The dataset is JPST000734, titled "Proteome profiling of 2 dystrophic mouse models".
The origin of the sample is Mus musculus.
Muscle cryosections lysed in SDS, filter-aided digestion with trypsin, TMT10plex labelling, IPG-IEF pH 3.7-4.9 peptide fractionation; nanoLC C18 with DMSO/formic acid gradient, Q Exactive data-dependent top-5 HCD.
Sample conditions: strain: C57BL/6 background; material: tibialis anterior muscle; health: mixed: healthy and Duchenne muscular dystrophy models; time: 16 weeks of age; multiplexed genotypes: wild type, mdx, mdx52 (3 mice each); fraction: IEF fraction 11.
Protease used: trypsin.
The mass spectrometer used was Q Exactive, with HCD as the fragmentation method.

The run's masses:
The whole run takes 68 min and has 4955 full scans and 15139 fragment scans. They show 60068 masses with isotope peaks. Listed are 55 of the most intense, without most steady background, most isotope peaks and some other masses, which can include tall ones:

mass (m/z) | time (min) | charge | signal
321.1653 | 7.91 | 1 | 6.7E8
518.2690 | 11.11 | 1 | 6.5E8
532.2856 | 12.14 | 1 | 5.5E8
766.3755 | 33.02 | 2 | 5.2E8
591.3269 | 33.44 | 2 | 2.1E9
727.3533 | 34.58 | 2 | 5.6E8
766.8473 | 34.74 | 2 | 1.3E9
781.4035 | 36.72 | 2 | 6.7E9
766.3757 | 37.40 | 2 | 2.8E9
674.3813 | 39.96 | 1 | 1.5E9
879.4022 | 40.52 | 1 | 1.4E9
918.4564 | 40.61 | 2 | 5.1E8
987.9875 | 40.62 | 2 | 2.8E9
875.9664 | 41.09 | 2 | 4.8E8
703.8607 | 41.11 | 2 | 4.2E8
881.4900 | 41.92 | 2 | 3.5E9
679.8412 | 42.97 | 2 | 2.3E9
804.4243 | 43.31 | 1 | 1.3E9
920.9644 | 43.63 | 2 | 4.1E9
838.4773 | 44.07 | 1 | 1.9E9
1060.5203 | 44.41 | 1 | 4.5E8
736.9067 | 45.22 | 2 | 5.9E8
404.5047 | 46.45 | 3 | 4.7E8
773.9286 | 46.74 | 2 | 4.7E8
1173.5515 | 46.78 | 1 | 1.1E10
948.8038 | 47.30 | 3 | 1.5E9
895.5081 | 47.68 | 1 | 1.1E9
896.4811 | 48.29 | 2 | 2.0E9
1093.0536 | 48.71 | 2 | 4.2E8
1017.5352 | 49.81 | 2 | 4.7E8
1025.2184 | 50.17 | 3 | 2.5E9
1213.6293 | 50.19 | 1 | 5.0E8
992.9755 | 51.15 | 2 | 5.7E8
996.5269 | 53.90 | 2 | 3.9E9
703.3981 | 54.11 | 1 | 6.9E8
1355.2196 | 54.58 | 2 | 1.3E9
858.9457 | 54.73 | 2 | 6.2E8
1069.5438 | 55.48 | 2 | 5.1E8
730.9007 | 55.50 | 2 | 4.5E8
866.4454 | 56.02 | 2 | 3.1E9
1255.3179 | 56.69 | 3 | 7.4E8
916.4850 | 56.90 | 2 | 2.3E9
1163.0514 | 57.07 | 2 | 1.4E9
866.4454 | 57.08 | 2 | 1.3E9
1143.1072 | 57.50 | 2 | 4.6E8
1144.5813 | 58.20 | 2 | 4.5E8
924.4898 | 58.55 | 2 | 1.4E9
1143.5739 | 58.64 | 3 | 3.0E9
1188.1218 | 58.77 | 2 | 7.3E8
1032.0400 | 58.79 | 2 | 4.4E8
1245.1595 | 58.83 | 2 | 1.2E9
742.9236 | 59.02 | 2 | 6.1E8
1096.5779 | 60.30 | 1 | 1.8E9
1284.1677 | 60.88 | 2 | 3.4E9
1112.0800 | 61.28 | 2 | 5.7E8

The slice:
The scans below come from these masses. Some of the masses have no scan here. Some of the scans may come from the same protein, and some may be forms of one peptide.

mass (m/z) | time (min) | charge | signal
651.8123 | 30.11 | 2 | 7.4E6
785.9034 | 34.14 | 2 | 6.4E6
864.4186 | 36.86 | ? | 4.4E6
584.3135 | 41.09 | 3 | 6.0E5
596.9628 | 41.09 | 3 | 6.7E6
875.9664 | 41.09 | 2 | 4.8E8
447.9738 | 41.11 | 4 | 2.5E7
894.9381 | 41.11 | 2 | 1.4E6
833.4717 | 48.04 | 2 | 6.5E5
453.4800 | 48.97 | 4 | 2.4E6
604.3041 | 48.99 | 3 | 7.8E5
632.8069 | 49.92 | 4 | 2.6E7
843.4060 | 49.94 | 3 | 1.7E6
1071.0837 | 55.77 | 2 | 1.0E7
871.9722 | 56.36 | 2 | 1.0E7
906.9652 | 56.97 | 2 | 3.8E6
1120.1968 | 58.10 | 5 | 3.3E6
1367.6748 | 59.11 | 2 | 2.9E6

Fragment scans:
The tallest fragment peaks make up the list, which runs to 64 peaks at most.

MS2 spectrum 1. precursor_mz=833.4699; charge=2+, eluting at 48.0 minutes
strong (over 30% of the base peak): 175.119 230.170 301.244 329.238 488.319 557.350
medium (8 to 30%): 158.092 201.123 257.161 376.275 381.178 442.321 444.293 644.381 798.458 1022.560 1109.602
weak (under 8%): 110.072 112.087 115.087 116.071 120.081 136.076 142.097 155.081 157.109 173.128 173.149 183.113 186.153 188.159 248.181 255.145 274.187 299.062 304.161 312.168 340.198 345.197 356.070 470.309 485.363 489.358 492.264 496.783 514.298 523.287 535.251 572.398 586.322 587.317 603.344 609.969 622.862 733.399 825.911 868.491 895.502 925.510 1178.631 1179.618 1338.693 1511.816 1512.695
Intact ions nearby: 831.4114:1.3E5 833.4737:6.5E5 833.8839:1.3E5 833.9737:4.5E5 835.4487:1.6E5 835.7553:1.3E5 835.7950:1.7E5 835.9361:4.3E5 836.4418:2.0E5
Assignment: (tmt)-VLDSPGPPAN(deam)ITVR, very high
Assigned peaks: 112.087 immonium R-NH3, 155.081 internal-PG, 157.109 y1-H2O, 158.092 y1-NH3, 173.128 internal-TV-CO, 175.119 y1, 183.113 internal-TV-H2O, 201.123 internal-TV, 230.170 whole tag, 257.161 y2-NH3, 274.187 y2, 301.244 a1, 329.238 b1, 381.178 internal-PPAN(deam), 442.321 b2, 470.309 y4-H2O, 488.319 y4, 535.251 internal-PGPPAN(deam), 557.350 b3, 586.322 y5-NH3, 603.344 y5, 644.381 b4, 798.458 b6, 868.491 y8, 895.502 b7, 925.510 y9, 1022.560 y10, 1109.602 y11, 1178.631 b10

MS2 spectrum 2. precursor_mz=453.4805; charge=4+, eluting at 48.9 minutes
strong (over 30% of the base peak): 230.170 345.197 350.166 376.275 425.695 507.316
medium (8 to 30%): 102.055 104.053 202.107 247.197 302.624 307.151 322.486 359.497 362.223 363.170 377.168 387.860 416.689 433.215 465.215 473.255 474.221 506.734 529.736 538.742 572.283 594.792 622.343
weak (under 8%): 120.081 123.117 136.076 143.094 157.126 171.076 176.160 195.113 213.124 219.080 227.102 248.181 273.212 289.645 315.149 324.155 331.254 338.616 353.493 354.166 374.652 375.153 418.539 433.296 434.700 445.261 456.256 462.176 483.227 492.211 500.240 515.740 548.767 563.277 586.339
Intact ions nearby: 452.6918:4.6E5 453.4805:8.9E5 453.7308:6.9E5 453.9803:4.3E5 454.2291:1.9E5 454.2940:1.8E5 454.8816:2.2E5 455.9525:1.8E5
Assignment: (tmt)-DQLEPPEIDMK(tmt) and a calcium ion in place of two protons (+37.947 Da), position not fixed by the fragments, high
Assigned peaks: 102.055 immonium E, 104.053 immonium M, 230.170 whole tag, 324.155 internal-EPP, 345.197 b1, 376.275 y1, 445.261 a2, 473.255 b2, 500.240 y6++, 507.316 y2, 548.767 y7++, 586.339 b3, 622.343 y3

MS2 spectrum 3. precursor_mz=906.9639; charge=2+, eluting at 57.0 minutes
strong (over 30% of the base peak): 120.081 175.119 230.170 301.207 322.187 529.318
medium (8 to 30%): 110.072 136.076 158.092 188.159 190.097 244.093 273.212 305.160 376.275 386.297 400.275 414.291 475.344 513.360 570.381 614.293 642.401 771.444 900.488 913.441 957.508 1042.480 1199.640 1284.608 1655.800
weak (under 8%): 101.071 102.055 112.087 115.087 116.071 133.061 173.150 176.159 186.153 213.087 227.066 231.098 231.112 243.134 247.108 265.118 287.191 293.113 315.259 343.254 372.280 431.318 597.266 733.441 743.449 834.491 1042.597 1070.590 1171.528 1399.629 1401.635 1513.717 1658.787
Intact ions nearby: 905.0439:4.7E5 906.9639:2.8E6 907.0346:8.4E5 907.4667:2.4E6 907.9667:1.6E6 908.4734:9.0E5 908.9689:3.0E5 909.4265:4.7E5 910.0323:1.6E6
Assignment: (tmt)-ALN(deam)LEEGIEYEFR, very high
Assigned peaks: 102.055 immonium E, 112.087 immonium R-NH3, 120.081 immonium F, 136.076 immonium Y, 158.092 y1-NH3, 175.119 y1, 230.170 whole tag, 243.134 internal-LE, 265.118 internal-EY-CO, 273.212 a1, 293.113 internal-EY, 301.207 b1, 305.160 y2-NH3, 322.187 y2, 386.297 a2, 414.291 b2, 529.318 b3, 597.266 y4-NH3, 614.293 y4, 642.401 b4, 743.449 a5, 771.444 b5, 900.488 b6, 913.441 y7, 957.508 b7, 1042.480 y8, 1042.597 a8, 1070.590 b8, 1171.528 y9, 1199.640 b9, 1284.608 y10, 1399.629 y11

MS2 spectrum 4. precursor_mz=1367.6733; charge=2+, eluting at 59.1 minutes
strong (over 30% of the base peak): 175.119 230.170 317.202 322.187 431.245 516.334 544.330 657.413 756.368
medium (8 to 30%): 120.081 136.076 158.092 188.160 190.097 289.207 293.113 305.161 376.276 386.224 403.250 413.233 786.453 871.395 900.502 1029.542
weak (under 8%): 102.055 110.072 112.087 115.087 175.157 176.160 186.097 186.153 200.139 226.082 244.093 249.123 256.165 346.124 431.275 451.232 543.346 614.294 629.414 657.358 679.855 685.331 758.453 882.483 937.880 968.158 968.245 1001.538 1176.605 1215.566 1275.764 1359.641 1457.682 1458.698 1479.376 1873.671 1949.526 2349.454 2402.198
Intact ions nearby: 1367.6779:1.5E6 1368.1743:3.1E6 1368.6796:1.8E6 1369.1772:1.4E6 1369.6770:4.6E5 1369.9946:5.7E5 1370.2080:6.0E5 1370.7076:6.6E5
Assignment: (tmt)-SNILENEFTVSGLTEDAAYEFR, very high
Assigned peaks: 102.055 immonium E, 112.087 immonium R-NH3, 120.081 immonium F, 136.076 immonium Y, 158.092 y1-NH3, 175.119 y1, 226.082 internal-EN-H2O, 230.170 whole tag, 244.093 internal-EN, 249.123 internal-FT, 289.207 a1, 293.113 internal-YE, 305.161 y2-NH3, 317.202 b1, 322.187 y2, 346.124 internal-TED, 403.250 a2, 413.233 b2-H2O, 431.245 b2, 451.232 y3, 516.334 a3, 544.330 b3, 614.294 y4, 629.414 a4, 657.413 b4, 685.331 y5, 756.368 y6, 786.453 b5, 871.395 y7, 882.483 b6-H2O, 900.502 b6, 1029.542 b7, 1176.605 b8, 1457.682 y13, 1458.698 y13 M+1

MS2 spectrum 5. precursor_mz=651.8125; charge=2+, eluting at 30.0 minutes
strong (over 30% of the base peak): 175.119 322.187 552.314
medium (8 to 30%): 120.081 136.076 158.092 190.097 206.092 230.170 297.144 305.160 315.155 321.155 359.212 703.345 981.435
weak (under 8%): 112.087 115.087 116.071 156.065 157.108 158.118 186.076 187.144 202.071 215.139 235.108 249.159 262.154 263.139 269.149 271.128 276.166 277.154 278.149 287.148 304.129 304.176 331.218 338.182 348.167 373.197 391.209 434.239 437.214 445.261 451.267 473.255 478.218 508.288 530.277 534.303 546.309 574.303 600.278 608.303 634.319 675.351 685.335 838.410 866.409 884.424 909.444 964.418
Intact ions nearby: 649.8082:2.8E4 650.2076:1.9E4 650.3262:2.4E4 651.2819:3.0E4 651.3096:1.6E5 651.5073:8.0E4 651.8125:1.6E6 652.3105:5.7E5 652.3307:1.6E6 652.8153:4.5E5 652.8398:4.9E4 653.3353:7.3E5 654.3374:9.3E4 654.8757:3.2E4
Assignment: (tmt)-ENTEYN(deam)FR, very high
Assigned peaks: 112.087 immonium R-NH3, 120.081 immonium F, 136.076 immonium Y, 157.108 y1-H2O, 158.092 y1-NH3, 175.119 y1, 230.170 whole tag, 304.176 y2-H2O, 305.160 y2-NH3, 322.187 y2, 331.218 a1, 359.212 b1, 437.214 y3, 445.261 a2, 473.255 b2, 546.309 a3, 574.303 b3, 600.278 y4, 675.351 a4, 685.335 b4-H2O, 703.345 b4, 838.410 a5, 866.409 b5, 964.418 b6-NH3, 981.435 b6

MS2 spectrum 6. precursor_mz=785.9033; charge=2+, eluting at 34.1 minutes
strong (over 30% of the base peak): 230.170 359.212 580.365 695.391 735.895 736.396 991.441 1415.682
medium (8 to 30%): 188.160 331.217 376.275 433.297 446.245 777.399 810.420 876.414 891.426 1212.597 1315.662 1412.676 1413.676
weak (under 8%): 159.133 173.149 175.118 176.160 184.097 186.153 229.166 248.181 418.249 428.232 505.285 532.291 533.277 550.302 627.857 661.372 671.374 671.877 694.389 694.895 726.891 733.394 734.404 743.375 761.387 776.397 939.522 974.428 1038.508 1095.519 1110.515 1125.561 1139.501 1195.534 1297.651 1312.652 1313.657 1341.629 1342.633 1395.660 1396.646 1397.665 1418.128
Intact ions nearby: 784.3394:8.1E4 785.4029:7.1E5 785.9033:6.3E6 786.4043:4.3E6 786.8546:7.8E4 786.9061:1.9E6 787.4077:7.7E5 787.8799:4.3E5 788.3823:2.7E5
Assignment: (tmt)-ESSK(succ)DDFGK(tmt), high
Assigned peaks: 230.170 whole tag, 331.217 a1, 359.212 b1, 376.275 y1, 418.249 a2, 428.232 b2-H2O, 433.297 y2, 446.245 b2, 505.285 a3, 533.277 b3, 580.365 y3, 695.391 y4, 733.394 a4, 743.375 b4-H2O, 761.387 b4, 810.420 y5, 876.414 b5, 991.441 b6, 1125.561 y7, 1195.534 b8, 1212.597 y8

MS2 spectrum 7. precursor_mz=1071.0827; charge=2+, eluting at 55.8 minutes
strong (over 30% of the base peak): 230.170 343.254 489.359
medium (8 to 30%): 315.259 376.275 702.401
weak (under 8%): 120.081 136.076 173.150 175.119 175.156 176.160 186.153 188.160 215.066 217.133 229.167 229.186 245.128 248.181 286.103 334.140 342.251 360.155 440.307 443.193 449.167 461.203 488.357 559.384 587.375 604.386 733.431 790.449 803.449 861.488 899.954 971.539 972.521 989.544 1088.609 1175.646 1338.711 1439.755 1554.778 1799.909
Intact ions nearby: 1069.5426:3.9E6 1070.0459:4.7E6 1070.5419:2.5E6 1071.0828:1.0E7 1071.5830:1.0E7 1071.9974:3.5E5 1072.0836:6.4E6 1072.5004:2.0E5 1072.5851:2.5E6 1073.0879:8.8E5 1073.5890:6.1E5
Assignment: (tmt)-LPFN(deam)TYSVQAGEDLK(tmt), very high
Assigned peaks: 120.081 immonium F, 136.076 immonium Y, 217.133 internal-PF-CO, 230.170 whole tag, 245.128 internal-PF, 315.259 a1, 343.254 b1, 360.155 internal-PFN(deam), 376.275 y1, 440.307 b2, 461.203 internal-PFN(deam)T, 489.359 y2, 559.384 a3, 587.375 b3, 604.386 y3, 702.401 b4, 733.431 y4, 790.449 y5, 803.449 b5, 861.488 y6, 899.954 y14++, 971.539 y7-H2O, 972.521 y7-NH3, 989.544 y7, 1088.609 y8, 1175.646 y9, 1338.711 y10, 1439.755 y11, 1554.778 y12

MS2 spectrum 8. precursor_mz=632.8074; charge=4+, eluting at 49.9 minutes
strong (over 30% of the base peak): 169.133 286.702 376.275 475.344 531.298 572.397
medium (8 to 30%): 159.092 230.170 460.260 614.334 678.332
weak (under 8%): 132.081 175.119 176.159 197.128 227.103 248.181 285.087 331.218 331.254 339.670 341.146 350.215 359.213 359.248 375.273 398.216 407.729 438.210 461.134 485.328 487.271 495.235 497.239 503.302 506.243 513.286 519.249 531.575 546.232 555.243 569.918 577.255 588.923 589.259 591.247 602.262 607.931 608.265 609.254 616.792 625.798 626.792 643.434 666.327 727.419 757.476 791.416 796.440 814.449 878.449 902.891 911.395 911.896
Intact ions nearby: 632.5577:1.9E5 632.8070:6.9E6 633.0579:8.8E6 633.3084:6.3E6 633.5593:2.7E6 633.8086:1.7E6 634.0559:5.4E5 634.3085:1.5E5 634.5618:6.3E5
Assignment: (tmt)-ETAM(ox)LSWDVPENDGGAPVK(tmt) with a calcium ion in place of two protons (+37.947 Da) (unlocalised), high
Assigned peaks: 159.092 immonium W, 169.133 internal-VP-CO, 197.128 internal-VP, 230.170 whole tag, 286.702 y3++, 331.218 a1, 359.213 b1, 359.248 y1-NH3, 376.275 y1, 460.260 b2, 475.344 y2, 503.302 a3, 513.286 b3-H2O, 531.298 b3, 572.397 y3, 614.334 b4-CH4SO, 616.792 y10-H2O++, 625.798 y10++, 643.434 y4, 666.327 y11-H2O++, 678.332 b4, 727.419 b5-CH4SO, 757.476 y6, 791.416 b5, 814.449 b6-CH4SO, 878.449 b6

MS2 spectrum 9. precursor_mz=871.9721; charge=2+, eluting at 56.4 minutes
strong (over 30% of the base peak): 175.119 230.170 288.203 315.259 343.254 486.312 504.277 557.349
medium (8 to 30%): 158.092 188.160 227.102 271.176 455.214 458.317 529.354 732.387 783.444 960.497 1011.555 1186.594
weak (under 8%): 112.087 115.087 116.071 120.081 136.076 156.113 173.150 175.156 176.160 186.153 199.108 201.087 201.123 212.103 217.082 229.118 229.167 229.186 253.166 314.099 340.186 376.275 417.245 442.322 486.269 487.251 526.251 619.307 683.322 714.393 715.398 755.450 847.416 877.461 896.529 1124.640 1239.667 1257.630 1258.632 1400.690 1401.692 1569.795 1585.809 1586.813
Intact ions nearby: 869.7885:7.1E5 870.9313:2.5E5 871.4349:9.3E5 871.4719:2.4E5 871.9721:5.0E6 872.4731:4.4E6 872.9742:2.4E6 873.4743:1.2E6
Assignment: (tmt)-LE(me)APELDLDSELR, high
Assigned peaks: 112.087 immonium R-NH3, 158.092 y1-NH3, 175.119 y1, 199.108 internal-PE-CO, 201.123 internal-LD-CO, 217.082 internal-SE, 227.102 internal-PE, 229.118 internal-LD, 230.170 whole tag, 271.176 y2-NH3, 288.203 y2, 315.259 a1, 340.186 internal-PEL, 343.254 b1, 417.245 y3, 455.214 internal-PELD, 458.317 a2, 486.269 y4-H2O, 486.312 b2, 487.251 y4-NH3, 504.277 y4, 529.354 a3, 557.349 b3, 619.307 y5, 683.322 internal-PELDLD, 732.387 y6, 755.450 a5, 783.444 b5, 847.416 y7, 896.529 b6, 960.497 y8, 1011.555 b7, 1124.640 b8, 1186.594 y10, 1239.667 b9, 1257.630 y11, 1258.632 y11 M+1, 1400.690 y12, 1401.692 y12 M+1

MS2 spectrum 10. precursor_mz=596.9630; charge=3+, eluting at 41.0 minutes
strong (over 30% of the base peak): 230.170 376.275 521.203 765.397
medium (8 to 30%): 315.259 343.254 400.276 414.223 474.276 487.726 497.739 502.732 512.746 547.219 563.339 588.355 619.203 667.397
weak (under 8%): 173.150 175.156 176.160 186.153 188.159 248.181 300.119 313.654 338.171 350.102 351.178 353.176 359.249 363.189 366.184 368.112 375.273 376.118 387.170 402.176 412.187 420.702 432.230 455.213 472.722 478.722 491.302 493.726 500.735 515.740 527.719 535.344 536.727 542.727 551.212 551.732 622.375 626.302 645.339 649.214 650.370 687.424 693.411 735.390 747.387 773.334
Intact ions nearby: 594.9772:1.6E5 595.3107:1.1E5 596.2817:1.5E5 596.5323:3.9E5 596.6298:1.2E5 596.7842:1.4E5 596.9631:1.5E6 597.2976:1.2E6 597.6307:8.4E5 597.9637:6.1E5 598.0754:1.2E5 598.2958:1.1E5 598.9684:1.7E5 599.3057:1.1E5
Assignment: (tmt)-IGYSDPSDVPDK(tmt) + a calcium ion in place of two protons (+37.947 Da) (site open), high
Assigned peaks: 230.170 whole tag, 300.119 internal-SDP, 315.259 a1, 343.254 b1, 350.102 internal-D(ca)VP, 359.249 y1-NH3, 376.275 y1, 400.276 b2, 412.187 y5-NH3++, 420.702 y5++, 455.213 y6-H2O++, 474.276 y2-NH3, 491.302 y2, 512.746 y7++, 535.344 a3, 563.339 b3, 588.355 y3, 622.375 a4, 649.214 internal-PSD(ca)VPD, 650.370 b4, 687.424 y4, 747.387 b5-H2O, 765.397 b5

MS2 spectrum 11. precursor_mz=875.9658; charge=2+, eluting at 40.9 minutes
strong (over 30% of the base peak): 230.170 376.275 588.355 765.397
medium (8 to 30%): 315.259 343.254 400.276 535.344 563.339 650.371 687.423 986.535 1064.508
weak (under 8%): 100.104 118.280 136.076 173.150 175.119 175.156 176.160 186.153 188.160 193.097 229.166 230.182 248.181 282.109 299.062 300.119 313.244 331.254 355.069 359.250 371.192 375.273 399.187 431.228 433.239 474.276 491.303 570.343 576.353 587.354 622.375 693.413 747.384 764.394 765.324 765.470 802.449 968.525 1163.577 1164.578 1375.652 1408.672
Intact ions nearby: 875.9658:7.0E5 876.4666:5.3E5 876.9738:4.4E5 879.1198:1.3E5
Compared with scan 10, this peptide measures about 37.95 Da lighter. The peaks in common include that scan's b2, b3, b4, b5, y1, y2, y3 and y4.
Assignment: (tmt)-IGYSDPSDVPDK(tmt), very high
Assigned peaks: 136.076 immonium Y, 230.170 whole tag, 282.109 internal-SDP-H2O, 300.119 internal-SDP, 315.259 a1, 343.254 b1, 359.250 y1-NH3, 376.275 y1, 399.187 internal-PSDV, 400.276 b2, 474.276 y2-NH3, 491.303 y2, 535.344 a3, 563.339 b3, 570.343 y3-H2O, 588.355 y3, 622.375 a4, 650.371 b4, 687.423 y4, 747.384 b5-H2O, 765.397 b5, 802.449 y5, 968.525 y7-H2O, 986.535 y7, 1064.508 b8, 1163.577 b9, 1375.652 b11, 1408.672 y11

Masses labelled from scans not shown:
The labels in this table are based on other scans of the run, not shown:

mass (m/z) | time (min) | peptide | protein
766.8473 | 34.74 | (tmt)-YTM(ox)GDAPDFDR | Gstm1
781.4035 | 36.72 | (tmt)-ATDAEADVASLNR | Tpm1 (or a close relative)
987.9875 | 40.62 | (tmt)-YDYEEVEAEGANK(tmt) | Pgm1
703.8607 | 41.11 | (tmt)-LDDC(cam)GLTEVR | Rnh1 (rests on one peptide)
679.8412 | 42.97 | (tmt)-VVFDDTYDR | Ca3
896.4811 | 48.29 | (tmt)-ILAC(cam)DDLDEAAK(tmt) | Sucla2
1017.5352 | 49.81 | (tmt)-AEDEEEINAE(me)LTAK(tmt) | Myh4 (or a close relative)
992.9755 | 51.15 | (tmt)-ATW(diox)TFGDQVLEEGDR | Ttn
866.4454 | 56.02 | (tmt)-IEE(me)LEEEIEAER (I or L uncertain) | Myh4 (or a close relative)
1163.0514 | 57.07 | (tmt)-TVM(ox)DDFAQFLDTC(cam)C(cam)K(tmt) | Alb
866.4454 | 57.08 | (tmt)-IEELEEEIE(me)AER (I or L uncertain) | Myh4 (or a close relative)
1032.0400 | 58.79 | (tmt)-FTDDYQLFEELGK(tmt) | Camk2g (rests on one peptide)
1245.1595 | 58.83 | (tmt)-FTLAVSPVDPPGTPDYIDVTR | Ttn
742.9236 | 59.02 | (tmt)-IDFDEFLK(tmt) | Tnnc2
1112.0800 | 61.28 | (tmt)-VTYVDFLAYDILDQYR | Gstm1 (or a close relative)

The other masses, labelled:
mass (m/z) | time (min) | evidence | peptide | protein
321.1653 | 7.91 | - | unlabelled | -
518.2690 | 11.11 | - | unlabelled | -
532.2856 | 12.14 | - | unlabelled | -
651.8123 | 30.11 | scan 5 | (tmt)-ENTEYN(deam)FR | Ttn
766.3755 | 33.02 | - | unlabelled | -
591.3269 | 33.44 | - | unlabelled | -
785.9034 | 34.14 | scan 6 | (tmt)-ESSK(succ)DDFGK(tmt) | Ttn
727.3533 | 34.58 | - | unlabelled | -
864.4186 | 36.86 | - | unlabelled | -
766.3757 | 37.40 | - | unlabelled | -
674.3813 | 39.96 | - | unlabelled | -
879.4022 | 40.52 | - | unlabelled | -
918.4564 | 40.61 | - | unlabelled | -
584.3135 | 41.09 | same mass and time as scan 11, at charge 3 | (tmt)-IGYSDPSDVPDK(tmt) | Ttn
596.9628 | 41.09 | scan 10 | (tmt)-IGYSDPSDVPDK(tmt) + a calcium ion in place of two protons (+37.947 Da) (site open) | Ttn
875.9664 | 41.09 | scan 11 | (tmt)-IGYSDPSDVPDK(tmt) | Ttn
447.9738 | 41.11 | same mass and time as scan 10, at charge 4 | (tmt)-IGYSDPSDVPDK(tmt) with a calcium ion in place of two protons (+37.947 Da) (unlocalised) | Ttn
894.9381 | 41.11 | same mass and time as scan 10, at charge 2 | (tmt)-IGYSDPSDVPDK(tmt) + a calcium ion in place of two protons (+37.947 Da) (site open) | Ttn
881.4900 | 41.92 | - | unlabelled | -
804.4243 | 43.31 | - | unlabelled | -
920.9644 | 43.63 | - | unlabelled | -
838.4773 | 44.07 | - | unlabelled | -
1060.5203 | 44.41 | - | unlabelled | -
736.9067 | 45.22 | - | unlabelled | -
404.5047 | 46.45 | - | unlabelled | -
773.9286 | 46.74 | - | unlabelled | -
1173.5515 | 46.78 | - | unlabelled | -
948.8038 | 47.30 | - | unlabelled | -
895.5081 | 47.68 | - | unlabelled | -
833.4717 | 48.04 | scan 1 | (tmt)-VLDSPGPPAN(deam)ITVR | Ttn
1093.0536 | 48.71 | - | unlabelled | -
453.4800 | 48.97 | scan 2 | (tmt)-DQLEPPEIDMK(tmt) plus a calcium ion in place of two protons (+37.947 Da), site not determined | Ttn
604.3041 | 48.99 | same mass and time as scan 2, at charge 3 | (tmt)-DQLEPPEIDMK(tmt) with a calcium ion in place of two protons (+37.947 Da) (unlocalised) | Ttn
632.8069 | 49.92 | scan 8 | (tmt)-ETAM(ox)LSWDVPENDGGAPVK(tmt) with a calcium ion in place of two protons (+37.947 Da) (unlocalised) | Ttn
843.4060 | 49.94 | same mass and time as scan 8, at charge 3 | (tmt)-ETAM(ox)LSWDVPENDGGAPVK(tmt), carrying a calcium ion in place of two protons (+37.947 Da) at an undetermined site | Ttn
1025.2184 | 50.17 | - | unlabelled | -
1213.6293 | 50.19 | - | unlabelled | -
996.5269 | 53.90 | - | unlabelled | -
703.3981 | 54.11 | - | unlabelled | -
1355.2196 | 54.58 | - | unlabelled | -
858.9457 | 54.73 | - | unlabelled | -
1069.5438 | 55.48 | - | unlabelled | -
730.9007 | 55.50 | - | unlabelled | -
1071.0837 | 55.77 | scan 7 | (tmt)-LPFN(deam)TYSVQAGEDLK(tmt) | Ttn
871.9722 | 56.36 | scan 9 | (tmt)-LE(me)APELDLDSELR | Ttn
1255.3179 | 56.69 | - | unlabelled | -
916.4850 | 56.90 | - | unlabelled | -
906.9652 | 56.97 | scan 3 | (tmt)-ALN(deam)LEEGIEYEFR | Ttn
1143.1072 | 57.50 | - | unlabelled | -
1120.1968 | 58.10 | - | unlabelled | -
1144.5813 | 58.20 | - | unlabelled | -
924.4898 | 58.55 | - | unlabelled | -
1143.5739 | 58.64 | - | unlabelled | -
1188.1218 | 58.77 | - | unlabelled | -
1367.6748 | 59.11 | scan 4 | (tmt)-SNILENEFTVSGLTEDAAYEFR | Ttn
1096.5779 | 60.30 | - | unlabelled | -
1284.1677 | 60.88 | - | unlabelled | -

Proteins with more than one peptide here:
- Scans 1, 2, 3, 4, 5, 6, 7, 8, 9, 10 and 11: 10 peptides of Titin (Ttn, A2ASS6). These scans cover residues 21459-21470, 23198-23219, 25273-25285, 25808-25820, 26105-26119, 26162-26170, 26859-26866, 28063-28076, 28081-28099 and 28258-28268 of its 35213 residues.